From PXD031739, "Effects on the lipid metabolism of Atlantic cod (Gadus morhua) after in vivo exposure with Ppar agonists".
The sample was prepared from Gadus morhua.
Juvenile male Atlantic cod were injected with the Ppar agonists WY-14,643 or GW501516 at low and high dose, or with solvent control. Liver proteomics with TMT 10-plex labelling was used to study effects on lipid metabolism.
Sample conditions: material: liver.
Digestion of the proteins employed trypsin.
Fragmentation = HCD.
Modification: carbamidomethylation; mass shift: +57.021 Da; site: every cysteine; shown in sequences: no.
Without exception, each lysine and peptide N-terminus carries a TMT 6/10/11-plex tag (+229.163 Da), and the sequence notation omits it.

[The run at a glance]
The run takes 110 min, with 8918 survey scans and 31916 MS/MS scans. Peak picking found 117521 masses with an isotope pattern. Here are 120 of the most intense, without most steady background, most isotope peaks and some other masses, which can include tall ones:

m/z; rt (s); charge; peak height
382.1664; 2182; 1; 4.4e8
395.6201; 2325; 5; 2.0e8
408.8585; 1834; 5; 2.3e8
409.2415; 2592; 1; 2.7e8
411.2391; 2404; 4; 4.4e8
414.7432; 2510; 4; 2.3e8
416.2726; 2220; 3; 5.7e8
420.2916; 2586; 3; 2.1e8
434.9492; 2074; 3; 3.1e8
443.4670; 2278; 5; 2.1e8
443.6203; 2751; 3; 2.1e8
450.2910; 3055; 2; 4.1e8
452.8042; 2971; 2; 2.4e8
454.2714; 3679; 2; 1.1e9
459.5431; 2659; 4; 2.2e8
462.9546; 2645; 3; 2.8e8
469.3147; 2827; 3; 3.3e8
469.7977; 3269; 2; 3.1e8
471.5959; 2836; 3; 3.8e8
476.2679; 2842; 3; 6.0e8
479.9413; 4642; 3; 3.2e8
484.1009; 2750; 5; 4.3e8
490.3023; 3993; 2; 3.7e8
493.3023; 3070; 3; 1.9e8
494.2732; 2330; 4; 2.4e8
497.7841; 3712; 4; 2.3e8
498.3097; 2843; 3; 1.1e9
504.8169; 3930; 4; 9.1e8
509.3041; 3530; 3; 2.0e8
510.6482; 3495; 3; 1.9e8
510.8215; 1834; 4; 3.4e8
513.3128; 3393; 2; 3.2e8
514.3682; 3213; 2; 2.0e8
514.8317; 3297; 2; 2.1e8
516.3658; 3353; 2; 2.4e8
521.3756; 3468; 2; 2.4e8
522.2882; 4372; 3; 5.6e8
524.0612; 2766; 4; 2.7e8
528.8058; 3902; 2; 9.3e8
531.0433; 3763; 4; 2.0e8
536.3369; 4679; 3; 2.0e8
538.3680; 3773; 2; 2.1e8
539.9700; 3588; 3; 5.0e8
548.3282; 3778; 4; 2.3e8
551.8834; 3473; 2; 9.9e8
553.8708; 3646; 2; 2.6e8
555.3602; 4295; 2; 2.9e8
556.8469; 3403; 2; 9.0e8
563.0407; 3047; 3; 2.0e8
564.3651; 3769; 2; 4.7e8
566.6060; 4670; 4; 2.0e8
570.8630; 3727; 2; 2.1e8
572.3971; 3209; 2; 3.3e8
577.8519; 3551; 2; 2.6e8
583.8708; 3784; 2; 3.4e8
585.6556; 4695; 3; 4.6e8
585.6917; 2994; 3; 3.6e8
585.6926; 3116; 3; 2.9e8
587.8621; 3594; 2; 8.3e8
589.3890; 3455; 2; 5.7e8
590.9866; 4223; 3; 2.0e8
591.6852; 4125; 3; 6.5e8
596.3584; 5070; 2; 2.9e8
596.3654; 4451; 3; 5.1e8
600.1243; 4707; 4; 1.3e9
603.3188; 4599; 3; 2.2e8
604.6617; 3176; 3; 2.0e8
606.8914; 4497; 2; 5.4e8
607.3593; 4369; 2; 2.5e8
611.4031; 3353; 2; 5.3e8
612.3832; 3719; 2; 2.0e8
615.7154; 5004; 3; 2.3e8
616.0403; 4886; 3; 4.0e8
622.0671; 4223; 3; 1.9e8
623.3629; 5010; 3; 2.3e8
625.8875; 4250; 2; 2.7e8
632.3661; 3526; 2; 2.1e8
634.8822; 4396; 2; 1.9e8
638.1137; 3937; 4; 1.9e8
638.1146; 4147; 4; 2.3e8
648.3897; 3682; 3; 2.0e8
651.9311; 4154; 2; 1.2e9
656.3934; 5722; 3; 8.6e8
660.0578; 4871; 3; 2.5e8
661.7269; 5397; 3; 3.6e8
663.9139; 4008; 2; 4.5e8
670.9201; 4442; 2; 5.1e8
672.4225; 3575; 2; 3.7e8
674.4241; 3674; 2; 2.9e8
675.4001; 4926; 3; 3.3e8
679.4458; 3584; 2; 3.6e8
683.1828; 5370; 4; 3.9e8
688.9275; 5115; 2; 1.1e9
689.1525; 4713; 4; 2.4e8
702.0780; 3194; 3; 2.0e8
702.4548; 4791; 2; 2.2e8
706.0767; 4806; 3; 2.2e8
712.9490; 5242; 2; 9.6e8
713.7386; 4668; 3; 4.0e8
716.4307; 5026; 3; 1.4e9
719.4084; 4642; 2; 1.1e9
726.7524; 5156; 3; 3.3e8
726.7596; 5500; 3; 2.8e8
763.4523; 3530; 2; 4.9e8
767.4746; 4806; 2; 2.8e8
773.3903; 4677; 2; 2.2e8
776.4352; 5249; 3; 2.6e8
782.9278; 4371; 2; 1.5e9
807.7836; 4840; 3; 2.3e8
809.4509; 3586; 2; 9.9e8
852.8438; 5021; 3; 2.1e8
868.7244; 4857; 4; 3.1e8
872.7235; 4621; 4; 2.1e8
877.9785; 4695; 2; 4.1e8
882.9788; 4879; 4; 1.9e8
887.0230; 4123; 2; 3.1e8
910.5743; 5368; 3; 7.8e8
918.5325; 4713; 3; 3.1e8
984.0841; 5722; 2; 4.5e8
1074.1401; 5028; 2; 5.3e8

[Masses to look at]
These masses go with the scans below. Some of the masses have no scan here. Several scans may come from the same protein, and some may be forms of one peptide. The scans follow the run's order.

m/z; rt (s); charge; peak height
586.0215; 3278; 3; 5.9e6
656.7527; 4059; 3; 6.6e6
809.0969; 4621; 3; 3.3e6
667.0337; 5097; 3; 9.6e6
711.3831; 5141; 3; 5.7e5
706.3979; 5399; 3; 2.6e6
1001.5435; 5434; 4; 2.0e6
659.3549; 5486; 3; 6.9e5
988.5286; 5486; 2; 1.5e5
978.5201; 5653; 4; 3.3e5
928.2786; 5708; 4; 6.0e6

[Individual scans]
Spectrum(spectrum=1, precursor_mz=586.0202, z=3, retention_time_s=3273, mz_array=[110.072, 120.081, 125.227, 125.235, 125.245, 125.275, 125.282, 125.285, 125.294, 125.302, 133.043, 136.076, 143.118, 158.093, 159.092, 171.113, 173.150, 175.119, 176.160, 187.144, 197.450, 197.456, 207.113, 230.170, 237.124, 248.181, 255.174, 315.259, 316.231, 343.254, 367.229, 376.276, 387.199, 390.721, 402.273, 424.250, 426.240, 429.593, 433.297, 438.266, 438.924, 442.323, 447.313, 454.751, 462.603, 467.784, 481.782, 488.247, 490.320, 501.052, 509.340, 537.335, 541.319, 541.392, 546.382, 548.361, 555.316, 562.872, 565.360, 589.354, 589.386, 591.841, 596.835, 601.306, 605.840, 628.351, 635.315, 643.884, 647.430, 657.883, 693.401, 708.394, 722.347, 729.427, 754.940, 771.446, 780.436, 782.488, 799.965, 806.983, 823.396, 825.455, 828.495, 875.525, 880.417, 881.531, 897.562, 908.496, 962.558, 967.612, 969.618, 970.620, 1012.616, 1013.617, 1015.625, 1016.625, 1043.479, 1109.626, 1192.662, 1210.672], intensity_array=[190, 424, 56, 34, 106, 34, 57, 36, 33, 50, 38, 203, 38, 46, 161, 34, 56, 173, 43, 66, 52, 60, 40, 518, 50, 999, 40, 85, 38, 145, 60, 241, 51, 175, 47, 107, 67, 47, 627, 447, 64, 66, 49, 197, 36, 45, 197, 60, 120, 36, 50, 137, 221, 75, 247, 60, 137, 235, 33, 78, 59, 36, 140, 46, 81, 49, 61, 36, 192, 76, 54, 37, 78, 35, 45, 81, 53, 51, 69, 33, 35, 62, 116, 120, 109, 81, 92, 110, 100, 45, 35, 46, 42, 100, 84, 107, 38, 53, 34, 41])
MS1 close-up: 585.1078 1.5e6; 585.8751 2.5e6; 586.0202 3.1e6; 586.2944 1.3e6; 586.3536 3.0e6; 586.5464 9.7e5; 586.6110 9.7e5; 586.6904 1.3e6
Putative peptide: unknown

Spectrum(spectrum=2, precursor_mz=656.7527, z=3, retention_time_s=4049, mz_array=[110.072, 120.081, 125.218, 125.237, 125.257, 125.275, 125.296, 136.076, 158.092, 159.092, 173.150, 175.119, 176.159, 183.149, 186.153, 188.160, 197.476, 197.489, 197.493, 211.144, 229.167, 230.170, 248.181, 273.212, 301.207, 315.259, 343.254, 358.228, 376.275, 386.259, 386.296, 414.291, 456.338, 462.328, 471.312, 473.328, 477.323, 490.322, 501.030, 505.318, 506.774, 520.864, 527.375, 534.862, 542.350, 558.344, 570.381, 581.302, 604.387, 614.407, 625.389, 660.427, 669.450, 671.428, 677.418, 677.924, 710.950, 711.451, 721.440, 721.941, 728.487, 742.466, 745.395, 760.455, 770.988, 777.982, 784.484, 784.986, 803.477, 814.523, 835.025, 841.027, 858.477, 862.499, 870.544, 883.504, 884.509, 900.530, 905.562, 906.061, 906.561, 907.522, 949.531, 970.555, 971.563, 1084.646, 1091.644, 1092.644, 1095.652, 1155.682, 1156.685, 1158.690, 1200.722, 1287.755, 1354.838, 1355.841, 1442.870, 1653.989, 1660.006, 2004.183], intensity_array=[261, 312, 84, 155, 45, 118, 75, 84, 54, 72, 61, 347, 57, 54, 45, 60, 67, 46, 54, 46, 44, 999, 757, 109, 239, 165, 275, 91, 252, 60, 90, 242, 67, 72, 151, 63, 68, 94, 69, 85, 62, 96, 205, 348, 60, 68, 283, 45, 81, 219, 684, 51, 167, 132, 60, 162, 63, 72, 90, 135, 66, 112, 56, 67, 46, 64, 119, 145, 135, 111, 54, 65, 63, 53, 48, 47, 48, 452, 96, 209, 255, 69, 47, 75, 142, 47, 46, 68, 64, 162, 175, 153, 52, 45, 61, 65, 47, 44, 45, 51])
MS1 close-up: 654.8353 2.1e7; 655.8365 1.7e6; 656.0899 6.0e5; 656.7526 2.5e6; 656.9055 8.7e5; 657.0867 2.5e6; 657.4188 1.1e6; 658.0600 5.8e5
Putative peptide: AILSPKPPGTFLLR
Probability correct: 99%
Protein: Signal transducer and activator of transcription (STAT3, A0A8C5D0E4)
Fragment ions: 120.08 (imm. F), 158.09 (y1-NH3), 175.12 (y1), 230.17 (whole tag), 273.21 (a1), 301.21 (b1), 386.30 (a2), 414.29 (b2), 527.38 (b3), 534.86 (b6++), 542.35 (internal SPK), 614.41 (b4), 660.43 (b9++), 677.92 (y10++), 710.95 (b10++), 711.45 (b10++ 13C), 721.44 (y11++), 721.94 (y11++ 13C), 777.98 (y12++), 784.48 (b11++), 784.99 (b11++ 13C), 803.48 (y7), 841.03 (b12++), 883.50 (y8-NH3), 884.51 (y8-NH3 13C), 900.53 (y8), 1354.84 (y10), 1355.84 (y10 13C)

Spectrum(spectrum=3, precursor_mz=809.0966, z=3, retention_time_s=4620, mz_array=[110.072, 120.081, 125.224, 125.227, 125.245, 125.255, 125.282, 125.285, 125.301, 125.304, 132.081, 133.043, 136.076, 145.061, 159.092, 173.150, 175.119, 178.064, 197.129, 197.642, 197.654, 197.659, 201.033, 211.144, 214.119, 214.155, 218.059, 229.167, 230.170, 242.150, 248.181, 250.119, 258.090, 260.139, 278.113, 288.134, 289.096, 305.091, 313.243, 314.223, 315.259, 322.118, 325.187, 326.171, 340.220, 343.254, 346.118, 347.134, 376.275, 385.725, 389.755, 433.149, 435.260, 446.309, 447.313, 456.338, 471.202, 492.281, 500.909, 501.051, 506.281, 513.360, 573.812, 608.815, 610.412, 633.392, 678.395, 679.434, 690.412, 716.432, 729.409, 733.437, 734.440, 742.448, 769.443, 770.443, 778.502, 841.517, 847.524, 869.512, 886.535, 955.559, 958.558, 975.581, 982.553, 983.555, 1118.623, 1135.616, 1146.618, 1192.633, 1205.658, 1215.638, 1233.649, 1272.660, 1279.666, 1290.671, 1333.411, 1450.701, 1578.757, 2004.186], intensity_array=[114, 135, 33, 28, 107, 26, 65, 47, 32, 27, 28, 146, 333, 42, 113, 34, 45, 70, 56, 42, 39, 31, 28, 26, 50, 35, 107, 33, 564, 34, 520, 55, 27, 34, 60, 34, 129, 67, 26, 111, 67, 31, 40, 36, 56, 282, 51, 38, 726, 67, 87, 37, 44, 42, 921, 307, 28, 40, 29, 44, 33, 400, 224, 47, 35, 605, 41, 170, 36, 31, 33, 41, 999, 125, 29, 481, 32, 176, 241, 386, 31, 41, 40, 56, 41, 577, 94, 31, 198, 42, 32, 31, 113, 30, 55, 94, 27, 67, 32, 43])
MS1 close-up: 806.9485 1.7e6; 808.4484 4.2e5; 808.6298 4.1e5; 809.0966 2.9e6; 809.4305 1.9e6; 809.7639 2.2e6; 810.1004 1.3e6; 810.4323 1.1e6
Putative peptide: LLGPCVNYSGCQITWAK
Probability correct: 99%
Protein: Signal transducer and activator of transcription (STAT3, A0A8C5D0E4)
Fragment ions: 133.04 (imm. C(cam)), 136.08 (imm. Y), 145.06 (internal SG), 159.09 (imm. W), 214.12 (internal VN), 214.16 (internal QI-CO), 218.06 (internal GC), 230.17 (whole tag), 242.15 (internal QI), 250.12 (internal NY-CO), 258.09 (internal PC), 260.14 (internal TW-CO), 278.11 (internal NY), 288.13 (internal TW), 289.10 (internal CQ), 305.09 (internal SGC), 315.26 (a1), 343.25 (b1), 346.12 (internal GCQ), 376.28 (y1), 433.15 (internal SGCQ), 447.31 (y2), 456.34 (b2), 471.20 (internal PCVN), 513.36 (b3), 610.41 (b4), 633.39 (y3), 716.43 (y4-H2O), 734.44 (y4), 742.45 (a5), 770.44 (b5), 841.52 (a6), 847.52 (y5), 869.51 (b6), 955.56 (a7), 958.56 (y6-NH3), 975.58 (y6), 983.56 (b7), 1118.62 (a8), 1135.62 (y7), 1146.62 (b8), 1192.63 (y8), 1205.66 (a9), 1215.64 (b9-H2O), 1233.65 (b9), 1272.66 (b10-H2O), 1279.67 (y9), 1290.67 (b10), 1450.70 (b11), 1578.76 (b12)

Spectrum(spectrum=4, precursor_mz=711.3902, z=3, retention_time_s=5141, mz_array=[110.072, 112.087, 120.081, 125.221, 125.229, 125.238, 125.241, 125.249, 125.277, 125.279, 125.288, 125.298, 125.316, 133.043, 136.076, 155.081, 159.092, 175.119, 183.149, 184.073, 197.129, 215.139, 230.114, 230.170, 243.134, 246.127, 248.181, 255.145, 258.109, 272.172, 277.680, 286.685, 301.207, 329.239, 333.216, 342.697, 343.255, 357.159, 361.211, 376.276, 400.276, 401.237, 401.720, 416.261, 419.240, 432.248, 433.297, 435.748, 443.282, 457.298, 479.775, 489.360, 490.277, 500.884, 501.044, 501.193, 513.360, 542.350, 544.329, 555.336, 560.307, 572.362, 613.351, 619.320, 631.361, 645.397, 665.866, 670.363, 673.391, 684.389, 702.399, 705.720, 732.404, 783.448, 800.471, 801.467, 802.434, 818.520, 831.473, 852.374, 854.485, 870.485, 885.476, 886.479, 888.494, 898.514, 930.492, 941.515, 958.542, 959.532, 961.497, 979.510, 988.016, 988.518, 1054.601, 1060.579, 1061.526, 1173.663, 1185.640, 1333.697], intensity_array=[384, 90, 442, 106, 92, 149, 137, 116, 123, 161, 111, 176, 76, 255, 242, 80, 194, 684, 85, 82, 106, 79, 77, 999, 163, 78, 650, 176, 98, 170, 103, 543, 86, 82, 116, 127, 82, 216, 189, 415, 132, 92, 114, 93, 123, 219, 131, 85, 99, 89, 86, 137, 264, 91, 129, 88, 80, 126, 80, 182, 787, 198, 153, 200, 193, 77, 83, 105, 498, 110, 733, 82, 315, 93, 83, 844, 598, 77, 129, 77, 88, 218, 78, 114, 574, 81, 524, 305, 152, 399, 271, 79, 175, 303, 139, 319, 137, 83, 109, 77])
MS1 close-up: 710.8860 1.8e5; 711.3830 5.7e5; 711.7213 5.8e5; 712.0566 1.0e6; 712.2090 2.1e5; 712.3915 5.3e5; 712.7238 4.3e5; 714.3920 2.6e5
Putative peptide: MAQLEQMLSALDQLRR
Probability correct: 99%
Protein: Signal transducer and activator of transcription (STAT3, A0A8C5D0E4)
Fragment ions: 112.09 (imm. R-NH3), 175.12 (y1), 230.17 (whole tag), 286.69 (y4++), 333.22 (a1), 361.21 (b1), 432.25 (b2), 479.78 (y8++), 555.34 (y4-NH3), 560.31 (b3), 572.36 (y4), 645.40 (a4), 665.87 (y11++), 670.36 (y5-NH3), 673.39 (b4), 705.72 (p-NH3+++), 783.45 (y6-NH3), 800.47 (y6), 802.43 (b5), 854.49 (y7-NH3), 886.48 (y15++), 930.49 (b6), 941.52 (y8-NH3), 958.54 (y8), 1054.60 (y9-NH3), 1061.53 (b7), 1185.64 (y10-NH3)

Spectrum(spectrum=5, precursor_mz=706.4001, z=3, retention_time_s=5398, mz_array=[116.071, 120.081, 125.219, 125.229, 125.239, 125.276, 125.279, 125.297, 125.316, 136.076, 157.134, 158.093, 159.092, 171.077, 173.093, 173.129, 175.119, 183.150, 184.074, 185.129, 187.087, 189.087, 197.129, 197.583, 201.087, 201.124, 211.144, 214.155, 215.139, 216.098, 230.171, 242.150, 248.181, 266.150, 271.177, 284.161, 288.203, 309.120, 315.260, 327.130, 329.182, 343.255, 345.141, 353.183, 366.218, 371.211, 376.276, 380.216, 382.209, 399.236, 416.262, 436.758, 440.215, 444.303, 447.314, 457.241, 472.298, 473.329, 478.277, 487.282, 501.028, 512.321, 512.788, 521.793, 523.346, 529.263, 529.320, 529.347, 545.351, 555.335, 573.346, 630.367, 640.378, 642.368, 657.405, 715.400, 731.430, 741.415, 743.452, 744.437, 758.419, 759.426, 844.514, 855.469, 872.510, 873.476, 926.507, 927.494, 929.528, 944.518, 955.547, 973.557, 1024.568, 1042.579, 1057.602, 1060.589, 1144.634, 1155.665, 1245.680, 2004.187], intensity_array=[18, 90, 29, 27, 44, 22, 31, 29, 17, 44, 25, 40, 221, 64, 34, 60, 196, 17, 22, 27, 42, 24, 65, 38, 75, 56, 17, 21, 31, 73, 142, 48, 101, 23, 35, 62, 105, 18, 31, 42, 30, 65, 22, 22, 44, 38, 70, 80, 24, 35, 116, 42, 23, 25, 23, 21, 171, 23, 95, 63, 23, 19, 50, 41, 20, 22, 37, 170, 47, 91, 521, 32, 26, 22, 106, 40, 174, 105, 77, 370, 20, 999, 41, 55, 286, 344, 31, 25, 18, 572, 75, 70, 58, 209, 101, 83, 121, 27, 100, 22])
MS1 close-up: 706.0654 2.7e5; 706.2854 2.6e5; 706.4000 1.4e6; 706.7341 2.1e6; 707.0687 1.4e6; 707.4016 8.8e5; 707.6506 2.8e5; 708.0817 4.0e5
Putative peptide: LETWITSLAESQLQIR
Probability correct: 99%
Protein: Signal transducer and activator of transcription (STAT3, A0A8C5D0E4)
Fragment ions: 157.13 (internal LA-CO), 158.09 (y1-NH3), 159.09 (imm. W), 171.08 (internal TS-H2O), 173.09 (internal AE-CO), 173.13 (internal SL-CO), 175.12 (y1), 185.13 (internal LA), 189.09 (internal TS), 197.13 (internal IT-H2O), 201.09 (internal AE), 201.12 (internal SL), 214.16 (internal QL-CO), 215.14 (internal IT), 216.10 (internal SQ), 230.17 (whole tag), 242.15 (internal QL), 271.18 (y2-NH3), 288.20 (y2), 315.26 (a1), 327.13 (internal ESQ-H2O), 329.18 (internal SQL), 343.26 (b1), 345.14 (internal ESQ), 399.24 (y3-NH3), 416.26 (y3), 444.30 (a2), 457.24 (internal SQLQ), 472.30 (b2), 512.32 (y4-NH3), 529.35 (y4), 545.35 (a3), 555.34 (b3-H2O), 573.35 (b3), 640.38 (y5-NH3), 657.41 (y5), 731.43 (a4), 741.42 (b4-H2O), 744.44 (y6), 759.43 (b4), 844.51 (a5), 855.47 (y7-H2O), 872.51 (b5), 873.48 (y7), 926.51 (y8-H2O), 927.49 (y8-NH3), 944.52 (y8), 955.55 (b6-H2O), 973.56 (b6), 1042.58 (b7-H2O), 1057.60 (y9), 1060.59 (b7), 1144.63 (y10), 1155.67 (b8-H2O), 1245.68 (y11)

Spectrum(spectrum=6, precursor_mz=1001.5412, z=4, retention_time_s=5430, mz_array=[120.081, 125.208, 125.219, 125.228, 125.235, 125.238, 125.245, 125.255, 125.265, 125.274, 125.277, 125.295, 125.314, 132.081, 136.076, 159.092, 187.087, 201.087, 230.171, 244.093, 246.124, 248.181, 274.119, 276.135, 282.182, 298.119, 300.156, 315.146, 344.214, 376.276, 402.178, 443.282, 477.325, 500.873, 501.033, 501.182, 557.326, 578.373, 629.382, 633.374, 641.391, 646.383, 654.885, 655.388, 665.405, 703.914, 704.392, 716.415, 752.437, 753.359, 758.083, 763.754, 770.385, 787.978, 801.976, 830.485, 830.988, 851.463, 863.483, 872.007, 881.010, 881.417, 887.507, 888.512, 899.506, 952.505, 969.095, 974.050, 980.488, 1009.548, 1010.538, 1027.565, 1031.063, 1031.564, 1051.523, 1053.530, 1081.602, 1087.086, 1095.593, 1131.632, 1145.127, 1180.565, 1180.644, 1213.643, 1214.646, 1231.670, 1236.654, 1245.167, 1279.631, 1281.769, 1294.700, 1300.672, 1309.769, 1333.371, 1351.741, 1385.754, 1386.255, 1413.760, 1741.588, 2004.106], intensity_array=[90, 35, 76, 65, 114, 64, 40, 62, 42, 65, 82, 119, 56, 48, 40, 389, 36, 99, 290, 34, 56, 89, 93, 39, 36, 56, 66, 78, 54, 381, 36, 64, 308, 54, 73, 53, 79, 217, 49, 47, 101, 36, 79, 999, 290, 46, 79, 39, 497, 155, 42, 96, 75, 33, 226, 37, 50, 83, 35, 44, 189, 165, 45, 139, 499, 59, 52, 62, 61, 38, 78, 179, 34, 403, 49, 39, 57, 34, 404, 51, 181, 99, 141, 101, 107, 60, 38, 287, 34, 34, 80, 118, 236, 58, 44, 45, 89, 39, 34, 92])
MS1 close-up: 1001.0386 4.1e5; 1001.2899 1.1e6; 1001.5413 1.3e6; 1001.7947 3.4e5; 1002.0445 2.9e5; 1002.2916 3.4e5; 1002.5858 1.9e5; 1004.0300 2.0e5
Putative peptide: NVNFFTKPPVGTWDQVAEVLSWQFSSTTK selected as M+2
Probability correct: 99%
Protein: Signal transducer and activator of transcription (STAT3, A0A8C5D0E4)
Fragment ions: 120.08 (imm. F), 159.09 (imm. W), 201.09 (internal AE), 230.17 (whole tag), 244.09 (internal DQ), 246.12 (internal SW-CO), 274.12 (internal SW), 276.14 (internal QF), 300.16 (internal VAE), 315.15 (internal WQ), 344.21 (b1), 376.28 (y1), 402.18 (internal SWQ), 443.28 (b2), 477.33 (y2), 557.33 (b3), 578.37 (y3), 646.38 (b7-H2O++), 655.39 (b7++), 665.41 (y4), 703.91 (b8++), 704.39 (b4), 752.44 (y5), 801.98 (b10++), 830.49 (b11++), 830.99 (b11++ 13C), 851.46 (b5), 872.01 (b12-H2O++), 881.01 (b12++), 899.51 (y6), 952.51 (b6), 974.05 (b13++), 1009.55 (y7-H2O), 1010.54 (y7-NH3), 1027.57 (y7), 1031.56 (b14++), 1087.09 (b15-NH3++), 1095.59 (b15++), 1145.13 (b16++), 1180.64 (b17++), 1213.64 (y8), 1214.65 (y8 13C), 1236.65 (b18-NH3++), 1245.17 (b18++), 1281.77 (a7), 1294.70 (b19++), 1300.67 (y9), 1309.77 (b7), 1385.75 (b21-H2O++), 1386.26 (b21-NH3++), 1413.76 (y10)

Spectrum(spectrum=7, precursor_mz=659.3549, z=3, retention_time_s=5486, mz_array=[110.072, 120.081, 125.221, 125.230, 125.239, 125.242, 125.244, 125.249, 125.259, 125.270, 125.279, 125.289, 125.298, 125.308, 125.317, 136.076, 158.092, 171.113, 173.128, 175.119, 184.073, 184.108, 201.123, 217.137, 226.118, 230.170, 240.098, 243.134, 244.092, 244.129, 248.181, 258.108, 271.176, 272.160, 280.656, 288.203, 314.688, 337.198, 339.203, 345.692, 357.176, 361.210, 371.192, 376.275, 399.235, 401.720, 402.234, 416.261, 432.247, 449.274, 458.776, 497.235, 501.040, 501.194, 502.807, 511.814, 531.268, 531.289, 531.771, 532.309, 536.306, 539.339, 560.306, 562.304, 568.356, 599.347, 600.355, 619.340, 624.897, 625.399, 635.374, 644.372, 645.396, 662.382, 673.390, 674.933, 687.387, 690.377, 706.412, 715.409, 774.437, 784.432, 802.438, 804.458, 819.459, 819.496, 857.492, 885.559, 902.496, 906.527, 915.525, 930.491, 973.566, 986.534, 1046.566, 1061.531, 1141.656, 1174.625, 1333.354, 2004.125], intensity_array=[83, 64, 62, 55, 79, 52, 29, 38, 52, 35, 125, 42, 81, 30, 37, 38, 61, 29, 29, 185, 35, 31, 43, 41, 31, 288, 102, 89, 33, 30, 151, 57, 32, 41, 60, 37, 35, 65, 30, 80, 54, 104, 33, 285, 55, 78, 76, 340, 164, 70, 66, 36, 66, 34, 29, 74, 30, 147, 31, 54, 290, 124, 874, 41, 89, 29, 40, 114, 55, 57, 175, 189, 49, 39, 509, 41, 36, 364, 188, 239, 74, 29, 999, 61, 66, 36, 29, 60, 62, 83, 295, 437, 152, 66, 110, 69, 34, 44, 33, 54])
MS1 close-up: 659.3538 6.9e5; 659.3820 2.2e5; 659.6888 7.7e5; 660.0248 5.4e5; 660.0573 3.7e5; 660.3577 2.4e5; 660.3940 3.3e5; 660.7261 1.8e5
Relative to scan 4, this peptide measures about 156.11 Da lighter. Shared peaks include scan 4's b1, b2, b3, b4, b5, b6, b7 and y1. Moved by the same mass, divided by the ion's charge: scan 4's y4 to 416.26 (y3 here), y6 to 644.37 (y5 here), y8++ to 401.72 (y7++ here).
Putative peptide: MAQLEQMLSALDQLR
Probability correct: 99%
Protein: Signal transducer and activator of transcription (STAT3, A0A8C5D0E4)
Fragment ions: 158.09 (y1-NH3), 173.13 (internal LS-CO), 175.12 (y1), 201.12 (internal LS), 230.17 (whole tag), 240.10 (internal EQ-H2O), 243.13 (internal LE), 244.09 (internal DQ), 258.11 (internal EQ), 271.18 (y2-NH3), 272.16 (internal LSA), 288.20 (y2), 357.18 (internal LDQ), 361.21 (b1), 371.19 (internal QLE), 399.24 (y3-NH3), 401.72 (y7++), 416.26 (y3), 432.25 (b2), 531.29 (y4), 532.31 (a3), 560.31 (b3), 644.37 (y5), 645.40 (a4), 673.39 (b4), 715.41 (y6), 774.44 (a5), 802.44 (b5), 902.50 (a6), 915.53 (y8), 930.49 (b6), 1046.57 (y9), 1061.53 (b7), 1174.63 (b8)
Likely co-fragmented peptide: FGANAILGVSLAVCK (3+), giving 376.28 (y1), 536.31 (y2), 619.34 (b4), 635.37 (y3), 690.38 (b5), 706.41 (y4), 819.50 (y5), 906.53 (y6), 973.57 (b8)

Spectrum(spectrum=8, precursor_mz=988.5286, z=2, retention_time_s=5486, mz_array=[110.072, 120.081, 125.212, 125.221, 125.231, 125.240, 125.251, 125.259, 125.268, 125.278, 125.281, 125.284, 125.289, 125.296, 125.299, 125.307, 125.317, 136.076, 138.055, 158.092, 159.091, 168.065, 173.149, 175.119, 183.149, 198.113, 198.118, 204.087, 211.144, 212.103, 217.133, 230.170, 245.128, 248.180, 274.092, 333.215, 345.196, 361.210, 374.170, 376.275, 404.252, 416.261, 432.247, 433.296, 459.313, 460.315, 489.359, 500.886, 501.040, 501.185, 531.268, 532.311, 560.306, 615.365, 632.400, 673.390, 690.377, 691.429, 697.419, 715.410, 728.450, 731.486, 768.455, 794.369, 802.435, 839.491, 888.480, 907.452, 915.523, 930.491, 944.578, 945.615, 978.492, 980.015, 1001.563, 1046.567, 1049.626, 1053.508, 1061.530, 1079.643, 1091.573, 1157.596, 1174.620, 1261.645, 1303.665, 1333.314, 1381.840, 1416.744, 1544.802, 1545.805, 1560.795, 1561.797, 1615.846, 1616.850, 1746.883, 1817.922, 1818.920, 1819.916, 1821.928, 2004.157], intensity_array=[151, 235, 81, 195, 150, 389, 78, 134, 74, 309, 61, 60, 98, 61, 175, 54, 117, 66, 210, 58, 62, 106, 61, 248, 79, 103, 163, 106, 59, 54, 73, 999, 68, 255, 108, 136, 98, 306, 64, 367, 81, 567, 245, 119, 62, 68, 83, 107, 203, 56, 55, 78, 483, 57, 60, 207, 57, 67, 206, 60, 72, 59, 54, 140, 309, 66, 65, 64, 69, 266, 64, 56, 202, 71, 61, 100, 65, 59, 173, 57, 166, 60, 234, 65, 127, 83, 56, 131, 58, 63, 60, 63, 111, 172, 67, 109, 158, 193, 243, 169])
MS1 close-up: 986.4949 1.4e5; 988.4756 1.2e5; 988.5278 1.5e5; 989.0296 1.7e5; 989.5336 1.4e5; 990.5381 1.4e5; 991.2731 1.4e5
Same neutral mass as scan 7, at another charge and at about the same time. Recurring here: scan 7's b6, b7, b8, y1, y3, y6, y8 and y9.
Putative peptide: MAQLEQMLSALDQLR
Probability correct: 99%
Protein: Signal transducer and activator of transcription (STAT3, A0A8C5D0E4)
Fragment ions: 158.09 (y1-NH3), 175.12 (y1), 230.17 (whole tag), 333.22 (a1), 361.21 (b1), 404.25 (a2), 416.26 (y3), 432.25 (b2), 532.31 (a3), 560.31 (b3), 673.39 (b4), 715.41 (y6), 802.44 (b5), 915.52 (y8), 930.49 (b6), 980.02 (p-NH3++), 1046.57 (y9), 1061.53 (b7), 1157.60 (b8-NH3), 1174.62 (b8), 1261.65 (b9), 1303.67 (y11), 1416.74 (y12), 1544.80 (y13), 1545.81 (y13 13C), 1560.80 (b12), 1561.80 (b12 13C), 1615.85 (y14), 1616.85 (y14 13C)

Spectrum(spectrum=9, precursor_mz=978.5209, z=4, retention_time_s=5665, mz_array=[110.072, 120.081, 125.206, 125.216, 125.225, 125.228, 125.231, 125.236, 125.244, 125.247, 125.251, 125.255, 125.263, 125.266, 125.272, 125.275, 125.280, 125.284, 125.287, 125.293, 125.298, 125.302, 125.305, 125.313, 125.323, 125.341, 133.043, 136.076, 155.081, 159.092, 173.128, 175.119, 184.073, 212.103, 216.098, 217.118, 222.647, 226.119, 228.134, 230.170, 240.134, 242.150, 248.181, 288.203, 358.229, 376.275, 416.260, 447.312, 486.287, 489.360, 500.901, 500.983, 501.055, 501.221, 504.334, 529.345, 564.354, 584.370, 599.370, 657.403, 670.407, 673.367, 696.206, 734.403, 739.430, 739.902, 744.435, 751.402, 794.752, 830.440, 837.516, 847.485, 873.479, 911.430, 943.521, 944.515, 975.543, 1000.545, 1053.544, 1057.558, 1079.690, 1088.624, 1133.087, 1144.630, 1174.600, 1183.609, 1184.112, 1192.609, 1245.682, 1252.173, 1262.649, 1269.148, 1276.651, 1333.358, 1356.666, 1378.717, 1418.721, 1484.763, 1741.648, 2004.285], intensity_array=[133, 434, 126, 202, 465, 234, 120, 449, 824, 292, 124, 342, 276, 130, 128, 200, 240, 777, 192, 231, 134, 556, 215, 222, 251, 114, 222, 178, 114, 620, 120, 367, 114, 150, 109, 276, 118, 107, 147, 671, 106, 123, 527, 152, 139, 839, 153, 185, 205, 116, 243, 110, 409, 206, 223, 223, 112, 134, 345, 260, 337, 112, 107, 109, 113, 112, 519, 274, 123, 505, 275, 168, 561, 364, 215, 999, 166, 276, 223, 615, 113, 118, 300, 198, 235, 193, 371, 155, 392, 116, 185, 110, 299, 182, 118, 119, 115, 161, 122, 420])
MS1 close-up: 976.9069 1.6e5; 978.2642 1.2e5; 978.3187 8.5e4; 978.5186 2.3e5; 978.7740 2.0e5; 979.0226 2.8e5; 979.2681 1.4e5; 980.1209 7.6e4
Putative peptide: QQIACIGGPPNICLDRLETWITSLAESQLQIR selected as M+1
Probability correct: 99%
Protein: Signal transducer and activator of transcription (STAT3, A0A8C5D0E4)
Fragment ions: 133.04 (imm. C(cam)), 159.09 (imm. W), 175.12 (y1), 212.10 (internal GGP), 228.13 (internal IGG), 230.17 (whole tag), 288.20 (y2), 358.23 (b1), 416.26 (y3), 486.29 (b2), 529.35 (y4), 599.37 (b3), 657.40 (y5), 670.41 (b4), 744.44 (y6), 830.44 (b5), 873.48 (y7), 943.52 (b6), 944.52 (y8), 1000.55 (b7), 1057.56 (b8), 1133.09 (b18++), 1144.63 (y10), 1174.60 (b19-H2O++), 1183.61 (b19++), 1184.11 (b19++ 13C), 1245.68 (y11), 1276.65 (b20++), 1378.72 (y23++), 1418.72 (b23-NH3++)

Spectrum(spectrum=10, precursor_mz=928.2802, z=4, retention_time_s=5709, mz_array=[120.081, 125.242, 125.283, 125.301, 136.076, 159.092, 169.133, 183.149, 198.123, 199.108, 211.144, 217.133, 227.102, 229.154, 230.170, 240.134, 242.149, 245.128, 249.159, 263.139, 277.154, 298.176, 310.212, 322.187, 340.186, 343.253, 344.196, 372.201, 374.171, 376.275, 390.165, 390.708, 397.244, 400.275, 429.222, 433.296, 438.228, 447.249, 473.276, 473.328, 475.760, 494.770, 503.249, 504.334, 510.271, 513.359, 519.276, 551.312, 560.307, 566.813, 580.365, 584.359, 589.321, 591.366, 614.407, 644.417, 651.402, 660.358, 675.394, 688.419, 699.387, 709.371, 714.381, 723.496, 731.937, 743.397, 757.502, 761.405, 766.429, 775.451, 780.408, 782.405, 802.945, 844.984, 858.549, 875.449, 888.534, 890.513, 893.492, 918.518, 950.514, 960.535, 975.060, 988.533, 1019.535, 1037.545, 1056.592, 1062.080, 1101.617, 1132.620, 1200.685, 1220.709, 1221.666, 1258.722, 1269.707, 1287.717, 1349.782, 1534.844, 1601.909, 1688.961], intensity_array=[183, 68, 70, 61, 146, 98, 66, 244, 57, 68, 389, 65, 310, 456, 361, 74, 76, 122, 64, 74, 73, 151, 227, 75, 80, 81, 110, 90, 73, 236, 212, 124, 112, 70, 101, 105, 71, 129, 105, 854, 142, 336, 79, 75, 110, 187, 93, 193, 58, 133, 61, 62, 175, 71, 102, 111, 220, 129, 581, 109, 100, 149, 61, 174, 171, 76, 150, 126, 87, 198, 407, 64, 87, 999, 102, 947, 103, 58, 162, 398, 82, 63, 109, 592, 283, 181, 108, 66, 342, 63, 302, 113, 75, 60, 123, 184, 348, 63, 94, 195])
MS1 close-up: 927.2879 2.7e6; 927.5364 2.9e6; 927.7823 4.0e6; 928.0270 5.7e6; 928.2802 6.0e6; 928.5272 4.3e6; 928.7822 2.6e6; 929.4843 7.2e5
Putative peptide: IMDATNILVSPLVYLFPEIPKEDAFGK selected as M+2
Probability correct: 99%
Protein: Signal transducer and activator of transcription (STAT3, A0A8C5D0E4)
Fragment ions: 120.08 (imm. F), 136.08 (imm. Y), 183.15 (internal PL-CO), 199.11 (internal PE-CO), 211.14 (internal PL), 217.13 (internal FP-CO), 227.10 (internal PE), 230.17 (whole tag), 245.13 (internal FP), 249.16 (internal YL-CO), 263.14 (internal VY), 277.15 (internal YL), 298.18 (internal SPL), 310.21 (internal PLV), 340.19 (internal PEI), 343.25 (b1), 374.17 (internal FPE), 376.28 (y1), 397.24 (internal LVSP), 433.30 (y2), 473.28 (internal PLVY), 580.37 (y3), 584.36 (internal PKE), 589.32 (b3), 651.40 (y4), 660.36 (b4), 675.39 (y8++), 699.39 (internal PKED), 731.94 (y9++), 743.40 (b5-H2O), 761.41 (b5), 766.43 (y5), 775.45 (y16+++), 844.98 (y11++), 875.45 (b6), 918.52 (y12++), 960.54 (a7), 975.06 (y13++), 988.53 (b7), 1056.59 (y14++), 1101.62 (b8), 1200.69 (b9), 1269.71 (b10-H2O), 1287.72 (b10), 1349.78 (y8), 1688.96 (y11)

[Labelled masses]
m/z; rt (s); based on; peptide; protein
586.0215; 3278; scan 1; not assigned; -
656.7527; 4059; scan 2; AILSPKPPGTFLLR; STAT3
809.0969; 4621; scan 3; LLGPCVNYSGCQITWAK; STAT3
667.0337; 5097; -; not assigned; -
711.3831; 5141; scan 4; MAQLEQMLSALDQLRR; STAT3
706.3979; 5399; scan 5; LETWITSLAESQLQIR; STAT3
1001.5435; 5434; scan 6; NVNFFTKPPVGTWDQVAEVLSWQFSSTTK selected as M+2; STAT3
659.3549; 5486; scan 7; MAQLEQMLSALDQLR; STAT3
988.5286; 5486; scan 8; MAQLEQMLSALDQLR; STAT3
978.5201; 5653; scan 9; QQIACIGGPPNICLDRLETWITSLAESQLQIR selected as M+1; STAT3
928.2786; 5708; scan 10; IMDATNILVSPLVYLFPEIPKEDAFGK selected as M+2; STAT3

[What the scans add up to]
- Scans 2, 3, 4, 5, 6, 7, 8, 9 and 10: 8 peptides of Signal transducer and activator of transcription (STAT3, A0A8C5D0E4). These scans cover residues 201-216, 248-279, 490-518, 533-549, 597-610 and 660-686 of its 796 residues.